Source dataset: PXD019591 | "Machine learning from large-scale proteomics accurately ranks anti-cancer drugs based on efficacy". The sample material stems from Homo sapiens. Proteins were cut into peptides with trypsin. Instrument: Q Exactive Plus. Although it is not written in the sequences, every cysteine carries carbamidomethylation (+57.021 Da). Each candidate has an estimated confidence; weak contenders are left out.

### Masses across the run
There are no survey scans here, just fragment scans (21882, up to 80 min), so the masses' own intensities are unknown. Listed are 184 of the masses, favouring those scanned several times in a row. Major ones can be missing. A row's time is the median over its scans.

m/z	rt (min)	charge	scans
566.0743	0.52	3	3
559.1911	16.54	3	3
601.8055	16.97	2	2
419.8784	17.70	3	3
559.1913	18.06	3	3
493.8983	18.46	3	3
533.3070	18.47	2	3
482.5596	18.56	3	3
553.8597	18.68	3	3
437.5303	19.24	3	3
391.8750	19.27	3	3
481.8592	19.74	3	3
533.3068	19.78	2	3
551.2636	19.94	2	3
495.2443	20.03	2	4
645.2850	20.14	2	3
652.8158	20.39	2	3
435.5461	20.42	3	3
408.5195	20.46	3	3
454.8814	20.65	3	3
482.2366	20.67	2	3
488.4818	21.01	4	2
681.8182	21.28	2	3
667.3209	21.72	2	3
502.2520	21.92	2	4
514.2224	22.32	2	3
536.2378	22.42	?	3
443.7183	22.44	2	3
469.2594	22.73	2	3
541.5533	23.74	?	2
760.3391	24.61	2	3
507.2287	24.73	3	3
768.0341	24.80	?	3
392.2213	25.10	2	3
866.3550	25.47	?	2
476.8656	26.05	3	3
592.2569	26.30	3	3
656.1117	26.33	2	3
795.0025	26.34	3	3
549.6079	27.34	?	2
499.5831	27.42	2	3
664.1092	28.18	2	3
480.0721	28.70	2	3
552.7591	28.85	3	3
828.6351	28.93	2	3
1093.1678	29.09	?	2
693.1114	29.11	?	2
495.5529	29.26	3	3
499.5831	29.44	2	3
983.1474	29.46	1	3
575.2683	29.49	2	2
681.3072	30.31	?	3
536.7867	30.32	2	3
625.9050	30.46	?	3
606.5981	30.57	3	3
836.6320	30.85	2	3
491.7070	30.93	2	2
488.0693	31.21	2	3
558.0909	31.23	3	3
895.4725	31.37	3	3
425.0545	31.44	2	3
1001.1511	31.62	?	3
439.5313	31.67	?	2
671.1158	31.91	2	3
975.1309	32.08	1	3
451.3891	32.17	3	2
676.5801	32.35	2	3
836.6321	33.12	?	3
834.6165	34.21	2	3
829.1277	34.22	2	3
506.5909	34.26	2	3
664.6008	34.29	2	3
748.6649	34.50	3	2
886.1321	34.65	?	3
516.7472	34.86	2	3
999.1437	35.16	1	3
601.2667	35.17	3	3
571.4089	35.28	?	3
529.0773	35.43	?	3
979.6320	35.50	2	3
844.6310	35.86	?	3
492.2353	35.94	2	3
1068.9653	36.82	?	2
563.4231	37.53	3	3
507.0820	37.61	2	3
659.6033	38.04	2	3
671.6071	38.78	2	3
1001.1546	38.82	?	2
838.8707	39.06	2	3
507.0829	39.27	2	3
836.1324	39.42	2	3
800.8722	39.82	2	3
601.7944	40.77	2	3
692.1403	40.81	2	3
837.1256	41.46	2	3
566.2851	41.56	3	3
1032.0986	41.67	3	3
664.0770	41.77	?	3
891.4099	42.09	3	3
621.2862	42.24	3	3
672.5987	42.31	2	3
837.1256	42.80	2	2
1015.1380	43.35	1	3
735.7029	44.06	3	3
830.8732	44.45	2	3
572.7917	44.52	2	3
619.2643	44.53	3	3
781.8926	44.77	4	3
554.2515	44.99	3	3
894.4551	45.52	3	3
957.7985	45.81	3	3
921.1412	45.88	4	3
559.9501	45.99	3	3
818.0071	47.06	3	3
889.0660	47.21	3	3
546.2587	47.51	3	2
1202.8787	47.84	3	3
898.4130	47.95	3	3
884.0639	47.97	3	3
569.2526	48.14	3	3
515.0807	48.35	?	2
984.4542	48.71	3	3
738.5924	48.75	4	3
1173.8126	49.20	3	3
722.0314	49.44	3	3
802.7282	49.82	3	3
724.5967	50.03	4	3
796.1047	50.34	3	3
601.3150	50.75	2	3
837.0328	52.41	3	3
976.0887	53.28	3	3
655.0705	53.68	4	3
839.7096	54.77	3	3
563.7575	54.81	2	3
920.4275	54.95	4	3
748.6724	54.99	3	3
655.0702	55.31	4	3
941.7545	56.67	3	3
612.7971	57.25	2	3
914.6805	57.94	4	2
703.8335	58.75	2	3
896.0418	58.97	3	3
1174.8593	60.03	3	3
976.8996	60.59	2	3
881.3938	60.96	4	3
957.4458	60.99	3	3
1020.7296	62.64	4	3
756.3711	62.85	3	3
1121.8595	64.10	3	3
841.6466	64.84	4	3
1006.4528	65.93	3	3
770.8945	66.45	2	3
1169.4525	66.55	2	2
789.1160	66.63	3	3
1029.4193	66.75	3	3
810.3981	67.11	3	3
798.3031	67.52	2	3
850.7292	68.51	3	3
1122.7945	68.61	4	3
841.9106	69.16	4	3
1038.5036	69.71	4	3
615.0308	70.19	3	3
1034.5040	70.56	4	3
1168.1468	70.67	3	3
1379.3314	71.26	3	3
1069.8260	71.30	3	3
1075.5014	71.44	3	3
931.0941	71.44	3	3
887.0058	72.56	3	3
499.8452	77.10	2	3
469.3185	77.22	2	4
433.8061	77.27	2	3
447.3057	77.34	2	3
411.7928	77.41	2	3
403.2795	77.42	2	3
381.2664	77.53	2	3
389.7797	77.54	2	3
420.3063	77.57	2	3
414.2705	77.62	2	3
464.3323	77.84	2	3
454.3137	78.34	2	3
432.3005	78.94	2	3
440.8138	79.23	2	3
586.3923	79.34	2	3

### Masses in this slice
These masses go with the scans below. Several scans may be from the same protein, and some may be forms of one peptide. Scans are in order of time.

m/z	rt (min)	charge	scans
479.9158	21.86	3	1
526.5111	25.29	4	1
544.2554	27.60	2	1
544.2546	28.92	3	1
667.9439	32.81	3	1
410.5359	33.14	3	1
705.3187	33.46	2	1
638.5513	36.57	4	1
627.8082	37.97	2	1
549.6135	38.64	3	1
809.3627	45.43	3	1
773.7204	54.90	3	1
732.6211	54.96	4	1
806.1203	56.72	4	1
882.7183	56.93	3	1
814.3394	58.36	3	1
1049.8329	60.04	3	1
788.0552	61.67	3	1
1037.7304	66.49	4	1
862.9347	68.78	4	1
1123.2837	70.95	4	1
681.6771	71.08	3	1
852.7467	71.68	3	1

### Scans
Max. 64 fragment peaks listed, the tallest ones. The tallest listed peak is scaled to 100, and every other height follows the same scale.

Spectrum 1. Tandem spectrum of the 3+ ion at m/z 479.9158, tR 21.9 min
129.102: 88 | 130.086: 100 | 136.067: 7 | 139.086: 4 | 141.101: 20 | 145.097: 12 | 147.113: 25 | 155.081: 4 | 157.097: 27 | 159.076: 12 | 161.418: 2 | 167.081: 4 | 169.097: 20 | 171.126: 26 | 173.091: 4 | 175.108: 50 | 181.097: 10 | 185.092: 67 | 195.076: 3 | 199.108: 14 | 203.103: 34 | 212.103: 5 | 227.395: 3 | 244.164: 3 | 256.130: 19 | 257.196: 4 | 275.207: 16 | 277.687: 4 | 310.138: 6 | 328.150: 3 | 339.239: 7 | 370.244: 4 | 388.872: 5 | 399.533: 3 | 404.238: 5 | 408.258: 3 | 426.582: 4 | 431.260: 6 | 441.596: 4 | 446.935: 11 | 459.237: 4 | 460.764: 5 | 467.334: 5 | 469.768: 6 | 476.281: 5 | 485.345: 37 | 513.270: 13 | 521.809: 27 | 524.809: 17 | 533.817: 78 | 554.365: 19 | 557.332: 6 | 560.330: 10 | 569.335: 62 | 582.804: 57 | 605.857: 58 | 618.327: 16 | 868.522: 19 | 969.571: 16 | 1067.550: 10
Marked peaks: 147.11 is y1 | 275.21 is y2 | 485.35 is y4 | 1067.55 is y9 | 582.80 is y10²⁺ | 388.87 is y10³⁺ | 618.33 is y11²⁺ | 203.10 is b2 | 129.10 is y1-H2O | 130.09 is y1-NH3 | 257.20 is y2-H2O | 467.33 is y4-H2O | 554.37 is y5-H3PO4 | 277.69 is y5-H3PO4²⁺ | 370.24 is y7-H3PO4²⁺ | 868.52 is y8-H3PO4 | 969.57 is y9-H3PO4 | 533.82 is y10-H3PO4²⁺ | 569.34 is y11-H3PO4²⁺ | 185.09 is b2-H2O | 256.13 is b3-H2O | 175.11 is a2 | 141.10 is AP-CO internal | 145.10 is TA-CO internal | 155.08 is TA-H2O internal | 169.10 is AP internal | 173.09 is TA internal | 181.10 is PT-H2O internal | 199.11 is PT internal | 310.14 is PTE-H2O internal | 328.15 is PTE internal | 339.24 is PLK internal | 513.27 is PTEGK internal
Hits:
  TTAPTEGKS(ph)PLKK 99%
Source protein: RNA-binding protein 15 (RBM15, Q96T37)

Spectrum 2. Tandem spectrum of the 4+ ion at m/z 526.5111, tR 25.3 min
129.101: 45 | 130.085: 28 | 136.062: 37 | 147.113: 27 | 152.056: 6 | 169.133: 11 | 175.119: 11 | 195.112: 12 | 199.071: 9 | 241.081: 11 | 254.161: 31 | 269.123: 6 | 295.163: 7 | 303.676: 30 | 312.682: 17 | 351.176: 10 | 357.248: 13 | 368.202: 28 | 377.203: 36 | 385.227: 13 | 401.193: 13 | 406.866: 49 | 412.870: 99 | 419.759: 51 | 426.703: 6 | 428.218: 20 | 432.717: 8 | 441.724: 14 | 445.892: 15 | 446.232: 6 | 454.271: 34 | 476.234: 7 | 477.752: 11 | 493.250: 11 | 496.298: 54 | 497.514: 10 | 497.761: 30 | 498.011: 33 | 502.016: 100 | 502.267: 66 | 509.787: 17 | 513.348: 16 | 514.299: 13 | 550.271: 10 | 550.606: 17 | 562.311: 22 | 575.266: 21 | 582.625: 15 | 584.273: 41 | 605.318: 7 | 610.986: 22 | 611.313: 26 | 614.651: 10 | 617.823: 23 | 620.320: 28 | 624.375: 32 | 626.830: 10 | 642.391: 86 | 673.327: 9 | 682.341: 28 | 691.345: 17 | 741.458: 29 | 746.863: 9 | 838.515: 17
Marked peaks: 147.11 is y1 | 357.25 is y3 | 513.35 is y4 | 642.39 is y5 | 741.46 is y6 | 838.52 is y7 | 419.76 is y7²⁺ | 254.16 is b2 | 368.20 is b3 | 496.30 is b4 | 312.68 is b5²⁺ | 377.20 is b6²⁺ | 441.72 is b7²⁺ | 129.10 is y1-H2O | 130.09 is y1-NH3 | 624.38 is y5-H2O | 454.27 is y8-H3PO4²⁺ | 562.31 is y10-H3PO4²⁺ | 626.83 is y11-H3PO4²⁺ | 691.35 is y12-H3PO4²⁺ | 351.18 is b3-NH3 | 303.68 is b5-H2O²⁺ | 432.72 is b7-H2O²⁺ | 476.23 is b8-H2O²⁺ | 584.27 is b10-H3PO4²⁺ | 502.02 is p-H3PO4⁴⁺ | 502.27 is p-H3PO4⁴⁺ M+1
Hits:
  RPNKQEESES(ph)PVERPLK 90%
  RPNKQEES(ph)ESPVERPLK 10%
These differ only in where the modification sits.
Source protein: SRSF protein kinase 1 (SRPK1, Q96SB4)

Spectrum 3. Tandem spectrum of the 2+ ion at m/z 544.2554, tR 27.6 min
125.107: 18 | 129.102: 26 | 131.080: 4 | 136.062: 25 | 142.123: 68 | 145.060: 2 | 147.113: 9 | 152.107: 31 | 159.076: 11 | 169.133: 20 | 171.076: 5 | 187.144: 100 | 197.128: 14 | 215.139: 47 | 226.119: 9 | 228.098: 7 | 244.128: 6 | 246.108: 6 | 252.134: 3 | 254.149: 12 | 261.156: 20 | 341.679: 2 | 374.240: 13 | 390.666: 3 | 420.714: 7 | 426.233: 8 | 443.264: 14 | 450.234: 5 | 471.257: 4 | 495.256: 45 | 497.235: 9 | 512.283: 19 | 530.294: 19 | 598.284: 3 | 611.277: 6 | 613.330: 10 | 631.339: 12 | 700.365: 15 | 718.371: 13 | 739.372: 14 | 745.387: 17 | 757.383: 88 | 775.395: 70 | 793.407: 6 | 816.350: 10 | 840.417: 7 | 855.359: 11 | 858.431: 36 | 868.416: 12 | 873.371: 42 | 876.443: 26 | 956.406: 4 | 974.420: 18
Marked peaks: 147.11 is y1 | 261.16 is y2 | 374.24 is y3 | 816.35 is y7 | 873.37 is y8 | 974.42 is y9 | 215.14 is b2 | 129.10 is y1-H2O | 244.13 is y2-NH3 | 443.26 is y4-H3PO4 | 530.29 is y5-H3PO4 | 631.34 is y6-H3PO4 | 718.37 is y7-H3PO4 | 775.40 is y8-H3PO4 | 855.36 is y8-H2O | 876.44 is y9-H3PO4 | 956.41 is y9-H2O | 197.13 is b2-H2O | 254.15 is b3-H2O | 187.14 is a2 | 131.08 is TG-CO internal | 145.06 is GS internal | 159.08 is TG internal | 228.10 is TGS-H2O internal | 246.11 is TGS internal
Hits:
  LTGSTSS(ph)LNK 75%
  LTGSTS(ph)SLNK 20%
These differ only in where the modification sits.
Source protein: Isoform 2 of Exocyst complex component 1 (EXOC1, Q9NV70-2) (or a close relative)

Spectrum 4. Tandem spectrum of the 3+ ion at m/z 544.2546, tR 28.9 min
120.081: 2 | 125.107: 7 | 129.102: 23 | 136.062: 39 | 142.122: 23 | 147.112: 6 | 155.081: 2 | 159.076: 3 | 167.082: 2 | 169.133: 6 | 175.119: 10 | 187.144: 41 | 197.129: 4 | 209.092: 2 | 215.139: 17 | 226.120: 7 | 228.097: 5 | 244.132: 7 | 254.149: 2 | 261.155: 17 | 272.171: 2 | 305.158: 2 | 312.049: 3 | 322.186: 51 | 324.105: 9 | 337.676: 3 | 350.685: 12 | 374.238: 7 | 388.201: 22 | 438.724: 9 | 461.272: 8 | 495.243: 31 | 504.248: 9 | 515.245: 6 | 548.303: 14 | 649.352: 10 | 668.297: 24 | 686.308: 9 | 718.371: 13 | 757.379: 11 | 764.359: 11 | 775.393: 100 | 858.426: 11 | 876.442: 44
Marked peaks: 175.12 is y1 | 272.17 is y2 | 775.39 is y6 | 388.20 is y6²⁺ | 876.44 is y7 | 438.72 is y7²⁺ | 757.38 is y6-H2O | 858.43 is y7-H2O | 120.08 is F immonium
Hits:
  FLY(ph)LHTSERMPR as its M+1 isotope 35%
Source protein: Autophagy-related protein 2 homolog A (ATG2A, Q2TAZ0), if the peptide is right

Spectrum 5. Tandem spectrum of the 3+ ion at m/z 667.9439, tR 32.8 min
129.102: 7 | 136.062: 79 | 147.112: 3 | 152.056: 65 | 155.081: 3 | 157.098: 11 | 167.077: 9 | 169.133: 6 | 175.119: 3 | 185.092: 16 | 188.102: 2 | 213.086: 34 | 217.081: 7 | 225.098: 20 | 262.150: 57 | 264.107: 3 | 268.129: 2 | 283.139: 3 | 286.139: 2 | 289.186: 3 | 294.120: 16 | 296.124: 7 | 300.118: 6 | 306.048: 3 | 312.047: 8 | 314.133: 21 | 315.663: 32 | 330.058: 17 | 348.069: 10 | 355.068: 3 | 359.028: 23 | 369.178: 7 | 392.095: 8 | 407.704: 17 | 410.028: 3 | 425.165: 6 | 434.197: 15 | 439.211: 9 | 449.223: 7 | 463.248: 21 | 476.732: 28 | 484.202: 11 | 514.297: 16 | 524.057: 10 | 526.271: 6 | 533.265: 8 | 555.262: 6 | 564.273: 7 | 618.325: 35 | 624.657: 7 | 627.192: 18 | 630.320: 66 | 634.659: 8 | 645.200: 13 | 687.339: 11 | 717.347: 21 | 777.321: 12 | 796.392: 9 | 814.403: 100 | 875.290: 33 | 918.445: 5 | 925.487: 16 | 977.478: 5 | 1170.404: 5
Marked peaks: 175.12 is y1 | 262.15 is y2 | 434.20 is y4 | 533.27 is y5 | 630.32 is y6 | 315.66 is y6²⁺ | 717.35 is y7 | 814.40 is y8 | 407.70 is y8²⁺ | 564.27 is y11²⁺ | 225.10 is b2 | 392.10 is b3 | 875.29 is b8 | 796.39 is y8-H2O | 449.22 is y9-H2O²⁺ | 555.26 is y11-H2O²⁺ | 294.12 is b3-H3PO4 | 645.20 is b6-H2O | 777.32 is b8-H3PO4 | 1170.40 is b11-H2O | 129.10 is VG-CO internal | 157.10 is VG internal | 185.09 is PS internal | 213.09 is PD internal | 217.08 is DT internal | 268.13 is TPS-H2O internal | 286.14 is TPS internal | 296.12 is PDT-H2O internal | 300.12 is SPD internal | 314.13 is PDT internal | 369.18 is PSSP internal | 425.17 is PDPD internal | 484.20 is PSSPD internal
Hits:
  SHS(ph)PSSPDPDTPSPVGDSR 95%
Source protein: Stromal interaction molecule 1 (STIM1, Q13586)

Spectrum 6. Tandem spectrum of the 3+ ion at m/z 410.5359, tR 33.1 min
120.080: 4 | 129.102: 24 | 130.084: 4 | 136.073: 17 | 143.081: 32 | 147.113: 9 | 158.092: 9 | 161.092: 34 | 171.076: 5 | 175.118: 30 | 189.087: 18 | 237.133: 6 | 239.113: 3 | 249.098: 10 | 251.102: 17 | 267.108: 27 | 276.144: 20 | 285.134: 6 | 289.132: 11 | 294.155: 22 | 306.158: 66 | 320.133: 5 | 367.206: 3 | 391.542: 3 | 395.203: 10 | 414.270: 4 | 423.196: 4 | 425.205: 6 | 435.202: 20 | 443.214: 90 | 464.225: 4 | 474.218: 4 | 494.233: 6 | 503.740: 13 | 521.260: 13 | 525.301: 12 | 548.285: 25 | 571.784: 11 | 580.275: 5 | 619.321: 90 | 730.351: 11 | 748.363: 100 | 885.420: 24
Marked peaks: none
Hits: no reliable match

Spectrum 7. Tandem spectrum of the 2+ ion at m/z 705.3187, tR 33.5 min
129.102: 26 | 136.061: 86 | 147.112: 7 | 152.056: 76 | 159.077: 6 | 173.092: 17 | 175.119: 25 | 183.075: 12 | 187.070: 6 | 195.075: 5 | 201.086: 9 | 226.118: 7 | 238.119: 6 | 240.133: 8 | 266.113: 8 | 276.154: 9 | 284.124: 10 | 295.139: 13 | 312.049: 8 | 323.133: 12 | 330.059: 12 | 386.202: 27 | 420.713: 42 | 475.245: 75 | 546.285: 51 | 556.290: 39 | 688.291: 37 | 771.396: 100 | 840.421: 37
Marked peaks: 147.11 is y1 | 276.15 is y2 | 475.25 is y4 | 546.29 is y5 | 771.40 is y7 | 386.20 is y7²⁺ | 201.09 is b2 | 129.10 is y1-H2O | 840.42 is y8-H3PO4 | 420.71 is y8-H3PO4²⁺ | 556.29 is y11-H3PO4²⁺ | 183.08 is b2-H2O | 284.12 is b3-H2O | 173.09 is a2 | 159.08 is TG internal | 226.12 is PQ internal
Hits:
  EATGLS(ph)PQAAQEK 99%
Source protein: Zinc finger protein with KRAB and SCAN domains 1 (ZKSCAN1, P17029)

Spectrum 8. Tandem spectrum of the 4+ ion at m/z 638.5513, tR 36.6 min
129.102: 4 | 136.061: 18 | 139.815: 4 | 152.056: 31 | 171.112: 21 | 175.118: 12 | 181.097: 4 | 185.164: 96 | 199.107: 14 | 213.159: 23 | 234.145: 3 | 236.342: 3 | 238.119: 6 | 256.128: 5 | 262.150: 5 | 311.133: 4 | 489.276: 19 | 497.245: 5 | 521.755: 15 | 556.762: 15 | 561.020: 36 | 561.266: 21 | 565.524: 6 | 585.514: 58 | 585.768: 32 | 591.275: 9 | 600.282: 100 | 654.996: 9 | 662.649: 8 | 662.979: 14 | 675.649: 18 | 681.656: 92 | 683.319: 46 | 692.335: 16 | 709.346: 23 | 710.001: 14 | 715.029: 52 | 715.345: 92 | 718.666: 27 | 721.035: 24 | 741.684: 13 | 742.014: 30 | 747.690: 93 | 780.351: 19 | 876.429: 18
Marked peaks: 175.12 is y1 | 262.15 is y2 | 489.28 is y4 | 600.28 is y9²⁺ | 780.35 is y19³⁺ | 585.51 is y19⁴⁺ | 213.16 is b2 | 591.28 is y9-H2O²⁺ | 683.32 is y11-H3PO4²⁺ | 185.16 is a2 | 238.12 is PTG-H2O internal | 256.13 is PTG internal | 585.77 is y19⁴⁺ M+1
Hits:
  LVPTGPTHREPS(ph)PVRY(ph)DNLSR 80%
Source protein: Palmitoyltransferase ZDHHC5 (ZDHHC5, Q9C0B5), if the peptide is right

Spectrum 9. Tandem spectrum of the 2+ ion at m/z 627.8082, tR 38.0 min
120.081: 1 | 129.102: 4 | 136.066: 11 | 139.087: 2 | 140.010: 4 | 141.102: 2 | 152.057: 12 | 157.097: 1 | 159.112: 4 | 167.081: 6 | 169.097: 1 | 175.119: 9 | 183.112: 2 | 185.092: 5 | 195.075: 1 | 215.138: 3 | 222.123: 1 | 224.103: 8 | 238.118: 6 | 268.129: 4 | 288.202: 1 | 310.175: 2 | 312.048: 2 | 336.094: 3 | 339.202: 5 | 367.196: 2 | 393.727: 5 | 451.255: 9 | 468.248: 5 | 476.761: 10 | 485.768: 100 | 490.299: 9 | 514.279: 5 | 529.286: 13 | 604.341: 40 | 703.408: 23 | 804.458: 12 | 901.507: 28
Marked peaks: 175.12 is y1 | 288.20 is y2 | 490.30 is y4 | 604.34 is y5 | 703.41 is y6 | 804.46 is y7 | 901.51 is y8 | 451.26 is y8²⁺ | 393.73 is y7-H2O²⁺ | 485.77 is y9-H3PO4²⁺ | 529.29 is y10-H3PO4²⁺ | 169.10 is b2-H2O | 336.09 is b3-H2O | 159.11 is a2 | 215.14 is TL internal
Hits:
  VSS(ph)PTVNTTLR 95%
Source protein: Kinesin light chain 4 (KLC4, Q9NSK0)

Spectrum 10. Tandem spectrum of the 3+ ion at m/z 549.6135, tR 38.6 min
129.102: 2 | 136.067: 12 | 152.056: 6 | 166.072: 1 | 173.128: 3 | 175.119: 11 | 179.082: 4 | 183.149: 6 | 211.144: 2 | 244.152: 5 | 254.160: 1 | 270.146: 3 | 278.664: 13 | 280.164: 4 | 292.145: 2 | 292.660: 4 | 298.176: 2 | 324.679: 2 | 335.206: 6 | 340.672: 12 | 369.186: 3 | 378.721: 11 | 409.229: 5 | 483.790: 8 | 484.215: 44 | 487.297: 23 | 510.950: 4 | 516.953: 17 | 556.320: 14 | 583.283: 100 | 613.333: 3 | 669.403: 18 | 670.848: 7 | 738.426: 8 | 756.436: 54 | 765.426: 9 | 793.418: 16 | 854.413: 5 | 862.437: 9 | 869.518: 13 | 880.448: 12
Marked peaks: 175.12 is y1 | 487.30 is y4 | 244.15 is y4²⁺ | 854.41 is y7 | 254.16 is b2 | 369.19 is b3 | 484.22 is b4 | 583.28 is b5 | 292.15 is b5²⁺ | 340.67 is b6²⁺ | 793.42 is b7 | 880.45 is b8 | 556.32 is y5-H3PO4 | 278.66 is y5-H3PO4²⁺ | 669.40 is y6-H3PO4 | 335.21 is y6-H3PO4²⁺ | 756.44 is y7-H3PO4 | 378.72 is y7-H3PO4²⁺ | 869.52 is y8-H3PO4 | 483.79 is y9-H3PO4²⁺ | 862.44 is b8-H2O | 765.43 is a7 | 516.95 is p-H3PO4³⁺ | 183.15 is PL-CO internal | 211.14 is PL internal | 280.16 is PLS-H2O internal | 298.18 is PLS internal
Hits:
  RPDDVPLSLS(ph)PSKR 99%
Source protein: Leucine-rich repeat and WD repeat-containing protein 1 (LRWD1, Q9UFC0)

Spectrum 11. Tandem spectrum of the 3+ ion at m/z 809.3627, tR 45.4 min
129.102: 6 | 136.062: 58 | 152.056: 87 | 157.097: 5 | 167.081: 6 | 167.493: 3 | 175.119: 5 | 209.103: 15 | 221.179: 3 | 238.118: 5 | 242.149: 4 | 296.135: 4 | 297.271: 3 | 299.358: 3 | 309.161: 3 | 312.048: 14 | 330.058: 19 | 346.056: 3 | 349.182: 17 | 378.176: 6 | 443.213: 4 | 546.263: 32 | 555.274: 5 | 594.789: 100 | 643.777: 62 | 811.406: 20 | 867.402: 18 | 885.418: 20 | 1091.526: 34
Marked peaks: 175.12 is y1 | 349.18 is y3 | 811.41 is y7 | 643.78 is y12²⁺ | 209.10 is b2 | 296.14 is b3 | 885.42 is b8 | 443.21 is b8²⁺ | 1091.53 is y11-H3PO4 | 546.26 is y11-H3PO4²⁺ | 594.79 is y12-H3PO4²⁺ | 867.40 is b8-H2O
Hits:
  AHSLM(ox)ELSPSAPPGGS(ph)PHLDSSR 90%
Source protein: Stromal interaction molecule 1 (STIM1, Q13586)

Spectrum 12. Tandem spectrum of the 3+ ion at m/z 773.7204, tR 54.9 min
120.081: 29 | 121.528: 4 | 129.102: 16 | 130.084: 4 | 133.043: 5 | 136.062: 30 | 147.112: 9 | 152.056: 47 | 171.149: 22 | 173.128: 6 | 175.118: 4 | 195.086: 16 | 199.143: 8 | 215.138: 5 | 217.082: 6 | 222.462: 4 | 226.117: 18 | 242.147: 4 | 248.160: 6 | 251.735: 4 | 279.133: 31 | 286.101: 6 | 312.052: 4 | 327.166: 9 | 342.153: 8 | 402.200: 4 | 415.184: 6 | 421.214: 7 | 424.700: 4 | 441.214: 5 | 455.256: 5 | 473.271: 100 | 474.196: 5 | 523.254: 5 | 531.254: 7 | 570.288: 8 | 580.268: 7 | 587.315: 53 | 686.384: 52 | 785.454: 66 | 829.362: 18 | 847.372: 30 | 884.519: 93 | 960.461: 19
Marked peaks: 147.11 is y1 | 248.16 is y2 | 473.27 is y4 | 587.32 is y5 | 686.38 is y6 | 785.45 is y7 | 884.52 is y8 | 195.09 is b2 | 342.15 is b3 | 847.37 is b8 | 960.46 is b9 | 531.25 is b10²⁺ | 129.10 is y1-H2O | 130.08 is y1-NH3 | 455.26 is y4-H2O | 570.29 is y5-NH3 | 829.36 is b8-H2O | 415.18 is b8-H2O²⁺ | 171.15 is VV-CO internal | 199.14 is VV internal | 215.14 is TL internal | 217.08 is TD internal | 226.12 is PQ internal | 327.17 is PQT internal | 120.08 is F immonium | 133.04 is C(cam) immonium
Hits:
  GHFEAFGTLTDCVVVVNPQTK 99%
Source protein: Heterogeneous nuclear ribonucleoprotein A0 (HNRNPA0, Q13151)

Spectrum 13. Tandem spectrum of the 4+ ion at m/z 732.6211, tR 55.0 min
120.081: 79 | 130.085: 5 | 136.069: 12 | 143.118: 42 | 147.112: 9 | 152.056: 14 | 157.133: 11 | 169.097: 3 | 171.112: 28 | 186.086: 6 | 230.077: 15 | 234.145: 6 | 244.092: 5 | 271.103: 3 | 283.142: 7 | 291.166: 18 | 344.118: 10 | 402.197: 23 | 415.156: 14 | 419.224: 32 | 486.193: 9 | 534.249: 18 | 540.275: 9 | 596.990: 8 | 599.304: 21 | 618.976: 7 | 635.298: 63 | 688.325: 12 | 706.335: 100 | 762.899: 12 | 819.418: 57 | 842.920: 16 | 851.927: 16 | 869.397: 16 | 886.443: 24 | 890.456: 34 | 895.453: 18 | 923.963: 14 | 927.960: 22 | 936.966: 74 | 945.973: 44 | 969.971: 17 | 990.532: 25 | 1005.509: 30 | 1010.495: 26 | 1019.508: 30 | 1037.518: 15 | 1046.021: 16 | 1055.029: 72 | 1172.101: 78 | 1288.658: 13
Marked peaks: 147.11 is y1 | 234.15 is y2 | 291.17 is y3 | 419.22 is y4 | 534.25 is y5 | 635.30 is y6 | 706.34 is y7 | 819.42 is y8 | 890.46 is y9 | 1037.52 is y10 | 990.53 is y19²⁺ | 1172.10 is y22²⁺ | 171.11 is b2 | 851.93 is b16²⁺ | 895.45 is b17²⁺ | 945.97 is b18²⁺ | 1019.51 is b19²⁺ | 1055.03 is b20²⁺ | 130.09 is y1-NH3 | 402.20 is y4-NH3 | 688.33 is y7-H2O | 842.92 is b16-H2O²⁺ | 886.44 is b17-H2O²⁺ | 936.97 is b18-H2O²⁺ | 1010.50 is b19-H2O²⁺ | 1046.02 is b20-H2O²⁺ | 143.12 is a2 | 169.10 is AP internal | 186.09 is AN internal | 230.08 is ND internal | 244.09 is DQ internal | 344.12 is NDN internal | 415.16 is ANDN internal | 120.08 is F immonium
Hits:
  VANDNAPEHALRPGFLSTFALATDQGSK 99%
Source protein: Ragulator complex protein LAMTOR3 (LAMTOR3, Q9UHA4)

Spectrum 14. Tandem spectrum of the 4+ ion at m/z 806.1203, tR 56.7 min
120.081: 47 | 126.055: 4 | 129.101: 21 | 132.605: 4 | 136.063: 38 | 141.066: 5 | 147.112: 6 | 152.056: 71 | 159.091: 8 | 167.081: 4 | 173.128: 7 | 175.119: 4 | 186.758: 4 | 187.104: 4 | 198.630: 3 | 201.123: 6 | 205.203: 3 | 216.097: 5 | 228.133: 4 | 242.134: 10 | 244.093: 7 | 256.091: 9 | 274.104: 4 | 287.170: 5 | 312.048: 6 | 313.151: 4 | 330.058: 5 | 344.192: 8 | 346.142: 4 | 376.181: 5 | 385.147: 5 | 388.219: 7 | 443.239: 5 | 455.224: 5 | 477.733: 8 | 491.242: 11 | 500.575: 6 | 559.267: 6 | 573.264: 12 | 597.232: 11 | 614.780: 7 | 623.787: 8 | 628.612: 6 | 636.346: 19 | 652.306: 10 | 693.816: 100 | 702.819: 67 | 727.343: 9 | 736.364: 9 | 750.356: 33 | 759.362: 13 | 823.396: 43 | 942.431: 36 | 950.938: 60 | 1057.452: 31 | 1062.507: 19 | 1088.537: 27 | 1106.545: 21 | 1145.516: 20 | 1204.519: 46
Marked peaks: 147.11 is y1 | 385.15 is y3 | 727.34 is y6 | 942.43 is y8 | 1057.45 is y9 | 1204.52 is y10 | 636.35 is b6 | 1145.52 is b9 | 573.26 is b9²⁺ | 623.79 is b10²⁺ | 652.31 is b11²⁺ | 702.82 is b12²⁺ | 759.36 is b13²⁺ | 823.40 is b14²⁺ | 129.10 is y1-H2O | 201.12 is y2-NH3 | 287.17 is y3-H3PO4 | 388.22 is y4-H3PO4 | 597.23 is y5-NH3 | 1106.55 is y10-H3PO4 | 614.78 is b10-H2O²⁺ | 693.82 is b12-H2O²⁺ | 750.36 is b13-H2O²⁺ | 950.94 is b17-H2O²⁺ | 216.10 is TN internal | 228.13 is NI internal | 244.09 is QD internal | 256.09 is DGT-H2O internal | 274.10 is DGT internal | 120.08 is F immonium | 159.09 is W immonium
Hits:
  KGDVVHCWYTGTLQDGTVFDTNIQTS(ph)AK 95%
Source protein: Peptidyl-prolyl cis-trans isomerase FKBP3 (FKBP3, Q00688)

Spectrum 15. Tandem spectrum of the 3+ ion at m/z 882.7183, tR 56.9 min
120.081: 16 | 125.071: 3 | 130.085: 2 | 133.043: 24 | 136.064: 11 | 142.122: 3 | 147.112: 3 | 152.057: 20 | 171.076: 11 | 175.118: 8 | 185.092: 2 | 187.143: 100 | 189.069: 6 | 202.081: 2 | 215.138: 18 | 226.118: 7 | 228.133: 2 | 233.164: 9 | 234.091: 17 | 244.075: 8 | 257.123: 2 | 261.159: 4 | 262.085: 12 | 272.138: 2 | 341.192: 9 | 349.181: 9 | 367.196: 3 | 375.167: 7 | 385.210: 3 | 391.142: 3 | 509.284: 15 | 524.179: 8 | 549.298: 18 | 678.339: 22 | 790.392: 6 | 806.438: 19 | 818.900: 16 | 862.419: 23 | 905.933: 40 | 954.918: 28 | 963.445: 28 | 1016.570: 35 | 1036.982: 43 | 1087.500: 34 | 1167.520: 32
Marked peaks: 175.12 is y1 | 349.18 is y3 | 549.30 is y5 | 678.34 is y6 | 806.44 is y7 | 1016.57 is y9 | 954.92 is y17²⁺ | 215.14 is b2 | 375.17 is b3 | 790.39 is y14-H3PO4²⁺ | 818.90 is y15-H3PO4²⁺ | 862.42 is y16-H3PO4²⁺ | 905.93 is y17-H3PO4²⁺ | 963.45 is y18-H3PO4²⁺ | 1036.98 is y19-H3PO4²⁺ | 1087.50 is y20-H3PO4²⁺ | 1167.52 is y21-H3PO4²⁺ | 187.14 is a2 | 234.09 is CT-CO internal | 244.08 is CT-H2O internal | 262.09 is CT internal | 524.18 is CTFD internal | 120.08 is F immonium | 133.04 is C(cam) immonium
Hits:
  TICTFDSSGFESMS(ph)PIKETVSSR 85%
  TICTFDSSGFES(ph)MSPIKETVSSR 15%
These differ only in where the modification sits.
Source protein: Cell division cycle-associated protein 2 (CDCA2, Q69YH5)

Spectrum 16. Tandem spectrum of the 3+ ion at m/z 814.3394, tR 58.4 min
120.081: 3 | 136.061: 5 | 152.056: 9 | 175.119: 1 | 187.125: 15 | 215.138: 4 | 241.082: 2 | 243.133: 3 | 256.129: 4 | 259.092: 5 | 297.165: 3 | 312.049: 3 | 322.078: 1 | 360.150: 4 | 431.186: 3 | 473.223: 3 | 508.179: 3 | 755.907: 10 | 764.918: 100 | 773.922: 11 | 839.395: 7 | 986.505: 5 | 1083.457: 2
Marked peaks: none
Hits: not identified

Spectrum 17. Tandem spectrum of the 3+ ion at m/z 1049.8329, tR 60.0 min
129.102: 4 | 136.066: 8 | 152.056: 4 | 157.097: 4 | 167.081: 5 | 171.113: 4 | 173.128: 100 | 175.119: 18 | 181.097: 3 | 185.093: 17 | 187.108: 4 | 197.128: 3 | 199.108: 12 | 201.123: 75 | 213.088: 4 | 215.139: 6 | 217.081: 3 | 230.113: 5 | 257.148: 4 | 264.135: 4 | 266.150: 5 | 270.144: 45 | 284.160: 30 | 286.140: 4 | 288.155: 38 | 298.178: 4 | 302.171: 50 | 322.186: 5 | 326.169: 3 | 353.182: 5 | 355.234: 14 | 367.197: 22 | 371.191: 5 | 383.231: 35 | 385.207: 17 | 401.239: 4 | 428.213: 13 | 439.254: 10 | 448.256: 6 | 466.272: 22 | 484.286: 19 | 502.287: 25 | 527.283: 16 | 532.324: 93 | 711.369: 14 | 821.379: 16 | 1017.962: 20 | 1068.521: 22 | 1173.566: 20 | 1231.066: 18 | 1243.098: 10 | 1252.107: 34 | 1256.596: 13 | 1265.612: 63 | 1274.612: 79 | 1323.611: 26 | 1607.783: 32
Marked peaks: 175.12 is y1 | 322.19 is y2 | 532.32 is y4 | 1017.96 is y17²⁺ | 1323.61 is y23²⁺ | 201.12 is b2 | 288.16 is b3 | 401.24 is b4 | 502.29 is b5 | 1068.52 is y9-H3PO4 | 1607.78 is y14-H3PO4 | 1274.61 is y23-H3PO4²⁺ | 270.14 is b3-H2O | 383.23 is b4-H2O | 173.13 is a2 | 157.10 is PS-CO internal | 167.08 is PS-H2O internal | 171.11 is TP-CO internal | 181.10 is TP-H2O internal | 185.09 is PS internal | 187.11 is VS internal | 197.13 is LT-H2O internal | 199.11 is TP internal | 213.09 is PD internal | 215.14 is LT internal | 230.11 is TQ internal | 284.16 is SLT-H2O internal | 286.14 is TPS internal | 302.17 is SLT internal | 326.17 is PDL internal | 428.21 is PTTQ internal | 527.28 is PTTQV internal
Hits:
  TVSLTPSPTTQVETPDLVDHDNTS(ph)PLFR 80%
  TVSLTPSPTTQVETPDLVDHDNT(ph)SPLFR 10%
These differ only in where the modification sits.
Source protein: Tyrosine-protein phosphatase non-receptor type 12 (PTPN12, Q05209)

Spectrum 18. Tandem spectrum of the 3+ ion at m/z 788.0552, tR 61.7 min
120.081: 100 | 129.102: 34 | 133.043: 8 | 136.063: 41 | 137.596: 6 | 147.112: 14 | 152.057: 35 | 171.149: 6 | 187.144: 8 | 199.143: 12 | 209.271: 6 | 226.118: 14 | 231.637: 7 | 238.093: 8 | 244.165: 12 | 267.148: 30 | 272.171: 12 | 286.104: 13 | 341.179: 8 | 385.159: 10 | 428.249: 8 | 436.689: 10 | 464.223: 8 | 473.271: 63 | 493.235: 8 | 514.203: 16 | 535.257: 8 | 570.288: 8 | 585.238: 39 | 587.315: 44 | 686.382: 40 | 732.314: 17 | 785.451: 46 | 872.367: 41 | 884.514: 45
Compared with scan 12, this peptide measures about 43.00 Da heavier. The peaks in common include that scan's y1, y4, y5, y6, y7 and y8. Moved by the same mass: scan 12's b2 to 238.09, b3 to 385.16.
Marked peaks: 147.11 is y1 | 473.27 is y4 | 587.32 is y5 | 686.38 is y6 | 785.45 is y7 | 884.51 is y8 | 238.09 is b2 | 385.16 is b3 | 514.20 is b4 | 585.24 is b5 | 732.31 is b6 | 129.10 is y1-H2O | 570.29 is y5-NH3 | 872.37 is b8-H2O | 436.69 is b8-H2O²⁺ | 171.15 is VV-CO internal | 199.14 is VV internal | 226.12 is PQ internal | 120.08 is F immonium | 133.04 is C(cam) immonium
Hits:
  (carb)-GHFEAFGTLTDCVVVVNPQTK 85%
Source protein: Heterogeneous nuclear ribonucleoprotein A0 (HNRNPA0, Q13151)

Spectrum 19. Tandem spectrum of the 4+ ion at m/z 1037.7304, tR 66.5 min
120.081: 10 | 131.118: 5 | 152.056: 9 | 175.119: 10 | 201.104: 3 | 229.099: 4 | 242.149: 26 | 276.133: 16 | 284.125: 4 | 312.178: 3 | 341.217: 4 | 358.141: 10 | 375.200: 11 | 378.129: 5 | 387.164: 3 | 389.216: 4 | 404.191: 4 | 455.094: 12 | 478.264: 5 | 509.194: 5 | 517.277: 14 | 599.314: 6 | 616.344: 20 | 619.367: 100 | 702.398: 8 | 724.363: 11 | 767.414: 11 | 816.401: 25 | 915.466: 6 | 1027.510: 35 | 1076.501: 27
Marked peaks: 175.12 is y1 | 312.18 is y2 | 619.37 is y5 | 724.36 is y12²⁺ | 816.40 is y14²⁺ | 1076.50 is y18²⁺ | 242.15 is b2 | 389.22 is b3 | 517.28 is b4 | 616.34 is b5 | 702.40 is y6-H3PO4 | 767.41 is y14-H3PO4²⁺ | 1027.51 is y18-H3PO4²⁺ | 599.31 is b5-NH3 | 201.10 is PM-CO internal | 229.10 is PM internal | 276.13 is QF internal | 284.13 is PEG internal | 358.14 is PME internal | 375.20 is FQV internal | 404.19 is QFQ internal | 120.08 is F immonium
Hits:
  LQFQVPEGLCASS(ph)PTLTSPMEYPSPVNSLHT(ph)PPLHR 30%
  LQFQVPEGLCASSPTLTS(ph)PMEYPSPVNSLHT(ph)PPLHR 30%
  LQFQVPEGLCAS(ph)SPTLTSPMEYPSPVNSLHT(ph)PPLHR 5%
  LQFQVPEGLCASS(ph)PTLTSPMEYPSPVNS(ph)LHTPPLHR 5%
These differ only in where the modification sits.
Source protein: Protein-tyrosine kinase 2-beta (PTK2B, Q14289), if the peptide is right

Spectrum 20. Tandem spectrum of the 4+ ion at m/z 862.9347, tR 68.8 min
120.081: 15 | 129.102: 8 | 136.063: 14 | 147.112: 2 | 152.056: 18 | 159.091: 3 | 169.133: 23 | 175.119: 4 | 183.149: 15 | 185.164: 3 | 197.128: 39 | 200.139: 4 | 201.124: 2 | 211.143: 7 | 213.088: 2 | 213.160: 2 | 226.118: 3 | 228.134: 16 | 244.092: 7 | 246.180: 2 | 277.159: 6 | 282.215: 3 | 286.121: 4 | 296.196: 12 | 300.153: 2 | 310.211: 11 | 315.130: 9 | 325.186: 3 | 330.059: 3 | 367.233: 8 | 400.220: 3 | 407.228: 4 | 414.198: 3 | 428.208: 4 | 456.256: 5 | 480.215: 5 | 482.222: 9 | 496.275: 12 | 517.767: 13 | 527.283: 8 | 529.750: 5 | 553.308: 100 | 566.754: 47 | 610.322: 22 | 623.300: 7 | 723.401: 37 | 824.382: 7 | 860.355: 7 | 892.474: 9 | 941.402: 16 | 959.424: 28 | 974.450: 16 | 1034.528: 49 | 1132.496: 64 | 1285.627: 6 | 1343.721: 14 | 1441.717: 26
Marked peaks: 175.12 is y1 | 456.26 is y4 | 553.31 is y5 | 277.16 is y5²⁺ | 1132.50 is y10 | 566.75 is y10²⁺ | 623.30 is y11²⁺ | 1441.72 is y13 | 860.36 is b8 | 959.42 is b9 | 1285.63 is b12 | 824.38 is y8-H3PO4 | 1034.53 is y10-H3PO4 | 517.77 is y10-H3PO4²⁺ | 1343.72 is y13-H3PO4 | 286.12 is b3-H2O | 169.13 is PV-CO internal | 183.15 is IP-CO internal | 185.16 is VI-CO internal | 197.13 is PV internal | 200.14 is VQ-CO internal | 201.12 is LS internal | 211.14 is IP internal | 213.16 is VI internal | 226.12 is QP internal | 228.13 is VQ internal | 244.09 is NE internal | 296.20 is PVV internal | 300.15 is VAE internal | 310.21 is IPV internal | 315.13 is AEN internal | 325.19 is VQP internal | 367.23 is PVVA internal | 414.20 is VAEN internal | 496.28 is PVVAE internal | 610.32 is PVVAEN internal
Hits:
  ATMAQNENVVVQPVVAENIPVIPLSDS(ph)PPPSR 55%
  ATMAQNENVVVQPVVAENIPVIPLS(ph)DSPPPSR 35%
These differ only in where the modification sits.
Source protein: NK-tumor recognition protein (NKTR, P30414)

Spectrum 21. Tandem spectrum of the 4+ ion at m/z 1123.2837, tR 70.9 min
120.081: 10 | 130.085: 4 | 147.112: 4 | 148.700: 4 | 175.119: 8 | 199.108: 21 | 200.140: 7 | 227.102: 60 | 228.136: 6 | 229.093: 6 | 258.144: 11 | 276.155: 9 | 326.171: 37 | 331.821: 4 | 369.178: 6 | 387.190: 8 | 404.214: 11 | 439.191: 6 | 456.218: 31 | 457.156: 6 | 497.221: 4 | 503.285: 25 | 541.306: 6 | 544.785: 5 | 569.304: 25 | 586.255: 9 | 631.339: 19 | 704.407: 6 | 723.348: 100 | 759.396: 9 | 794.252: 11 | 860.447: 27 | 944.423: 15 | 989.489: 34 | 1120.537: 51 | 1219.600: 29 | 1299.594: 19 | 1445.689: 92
Marked peaks: 147.11 is y1 | 276.16 is y2 | 404.21 is y3 | 503.29 is y4 | 631.34 is y5 | 759.40 is y6 | 860.45 is y7 | 989.49 is y8 | 1120.54 is y9 | 1219.60 is y10 | 1445.69 is y12 | 723.35 is y12²⁺ | 228.14 is b2 | 456.22 is b4 | 569.30 is b5 | 130.09 is y1-NH3 | 258.14 is y2-H2O | 387.19 is y3-NH3 | 439.19 is b4-NH3 | 200.14 is a2 | 541.31 is a5 | 199.11 is PE-CO internal | 227.10 is PE internal | 229.09 is NN internal | 326.17 is PEV internal | 457.16 is PEDD internal | 586.26 is PEVME internal | 120.08 is F immonium
Hits:
  INNNIFSS(ph)PEDDMVVAPVTHVSVTLDGIPEVMETQQVQEK 55%
  INNNIFS(ph)SPEDDMVVAPVTHVSVTLDGIPEVMETQQVQEK 10%
  INNNIFSSPEDDMVVAPVTHVS(ph)VTLDGIPEVMETQQVQEK 10%
  INNNIFSSPEDDMVVAPVTHVSVT(ph)LDGIPEVMETQQVQEK 5%
These differ only in where the modification sits.
Source protein: ETS-related transcription factor Elf-1 (ELF1, P32519)

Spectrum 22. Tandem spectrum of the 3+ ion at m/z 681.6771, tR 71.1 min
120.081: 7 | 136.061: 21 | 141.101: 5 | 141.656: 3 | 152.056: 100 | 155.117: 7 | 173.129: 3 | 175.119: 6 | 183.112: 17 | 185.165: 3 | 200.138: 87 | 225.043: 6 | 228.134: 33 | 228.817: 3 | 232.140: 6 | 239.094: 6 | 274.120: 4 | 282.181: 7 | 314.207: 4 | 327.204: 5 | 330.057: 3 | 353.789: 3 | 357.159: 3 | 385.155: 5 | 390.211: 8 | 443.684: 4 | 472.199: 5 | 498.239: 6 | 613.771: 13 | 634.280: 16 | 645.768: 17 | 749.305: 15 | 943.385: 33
Marked peaks: 175.12 is y1 | 390.21 is y3 | 634.28 is y5 | 749.31 is y6 | 443.68 is y7²⁺ | 943.39 is y8 | 472.20 is y8²⁺ | 645.77 is y11²⁺ | 228.13 is b2 | 327.20 is b3 | 613.77 is y11-CH4SO²⁺ | 200.14 is a2 | 314.21 is SLL internal
Hits:
  NIVSLLLSM(ox)LGHDEDNTR 99%
Source protein: Stalled ribosome sensor GCN1 (GCN1, Q92616)

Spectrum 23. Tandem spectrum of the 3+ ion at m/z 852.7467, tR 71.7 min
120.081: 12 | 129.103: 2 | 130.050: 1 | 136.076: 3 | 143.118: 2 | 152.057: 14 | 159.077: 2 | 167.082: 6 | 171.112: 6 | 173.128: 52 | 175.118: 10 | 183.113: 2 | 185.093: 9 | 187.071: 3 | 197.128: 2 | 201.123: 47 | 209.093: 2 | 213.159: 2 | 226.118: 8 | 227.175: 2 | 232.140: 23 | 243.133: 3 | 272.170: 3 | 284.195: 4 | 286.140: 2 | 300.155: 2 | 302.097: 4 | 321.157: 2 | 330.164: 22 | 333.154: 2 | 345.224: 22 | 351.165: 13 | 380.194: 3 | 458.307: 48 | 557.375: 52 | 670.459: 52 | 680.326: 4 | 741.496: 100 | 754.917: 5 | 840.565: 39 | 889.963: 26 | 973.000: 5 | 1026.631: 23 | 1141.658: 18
Marked peaks: 175.12 is y1 | 232.14 is y2 | 345.22 is y3 | 458.31 is y4 | 557.38 is y5 | 670.46 is y6 | 741.50 is y7 | 840.57 is y8 | 1026.63 is y10 | 1141.66 is y11 | 889.96 is y17²⁺ | 201.12 is b2 | 330.16 is b3 | 973.00 is y19-H2O²⁺ | 183.11 is b2-H2O | 680.33 is b7-H3PO4 | 173.13 is a2 | 143.12 is VA-CO internal | 159.08 is GE-CO internal | 167.08 is PS-H2O internal | 171.11 is VA internal | 185.09 is PS internal | 187.07 is GE internal | 213.16 is LV internal | 226.12 is PQ internal | 227.18 is LL internal | 243.13 is LE internal | 284.20 is VAL internal | 286.14 is GEV internal | 300.16 is EVA internal | 302.10 is EDG internal | 380.19 is PGPQ internal
Hits:
  SLEPS(ph)PSPGPQEEDGEVALVLLGR 90%

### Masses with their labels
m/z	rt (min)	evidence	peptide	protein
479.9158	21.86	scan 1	TTAPTEGKS(ph)PLKK	RBM15
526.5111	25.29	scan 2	RPNKQEESES(ph)PVERPLK (site uncertain)	SRPK1
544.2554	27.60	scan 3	LTGSTSS(ph)LNK (site uncertain)	EXOC1 (or a close relative)
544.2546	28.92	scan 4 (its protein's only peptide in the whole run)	FLY(ph)LHTSERMPR as its M+1 isotope (only a guess)	ATG2A, if the peptide is right (rests on one peptide)
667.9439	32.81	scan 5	SHS(ph)PSSPDPDTPSPVGDSR	STIM1
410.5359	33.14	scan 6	unassigned	-
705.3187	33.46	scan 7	EATGLS(ph)PQAAQEK	ZKSCAN1
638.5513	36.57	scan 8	LVPTGPTHREPS(ph)PVRY(ph)DNLSR (uncertain)	ZDHHC5, if the peptide is right
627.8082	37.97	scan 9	VSS(ph)PTVNTTLR	KLC4
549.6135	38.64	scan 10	RPDDVPLSLS(ph)PSKR	LRWD1
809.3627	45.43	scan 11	AHSLM(ox)ELSPSAPPGGS(ph)PHLDSSR	STIM1
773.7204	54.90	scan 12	GHFEAFGTLTDCVVVVNPQTK	HNRNPA0
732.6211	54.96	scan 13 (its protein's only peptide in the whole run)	VANDNAPEHALRPGFLSTFALATDQGSK	LAMTOR3 (rests on one peptide)
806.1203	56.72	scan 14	KGDVVHCWYTGTLQDGTVFDTNIQTS(ph)AK	FKBP3
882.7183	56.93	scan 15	TICTFDSSGFESMS(ph)PIKETVSSR (site uncertain)	CDCA2
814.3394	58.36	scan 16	unassigned	-
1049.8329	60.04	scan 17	TVSLTPSPTTQVETPDLVDHDNTS(ph)PLFR (site uncertain)	PTPN12
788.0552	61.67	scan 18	(carb)-GHFEAFGTLTDCVVVVNPQTK	HNRNPA0
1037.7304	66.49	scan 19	LQFQVPEGLCASS(ph)PTLTSPMEYPSPVNSLHT(ph)PPLHR (only a guess)	PTK2B, if the peptide is right
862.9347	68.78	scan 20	ATMAQNENVVVQPVVAENIPVIPLSDS(ph)PPPSR (site uncertain)	NKTR
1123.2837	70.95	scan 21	INNNIFSS(ph)PEDDMVVAPVTHVSVTLDGIPEVMETQQVQEK (site uncertain)	ELF1
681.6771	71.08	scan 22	NIVSLLLSM(ox)LGHDEDNTR	GCN1
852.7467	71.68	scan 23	SLEPS(ph)PSPGPQEEDGEVALVLLGR	-

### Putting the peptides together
- Scans 5 and 11: 2 peptides of Stromal interaction molecule 1 (STIM1, Q13586). These scans cover residues 593-634 of its 685 residues.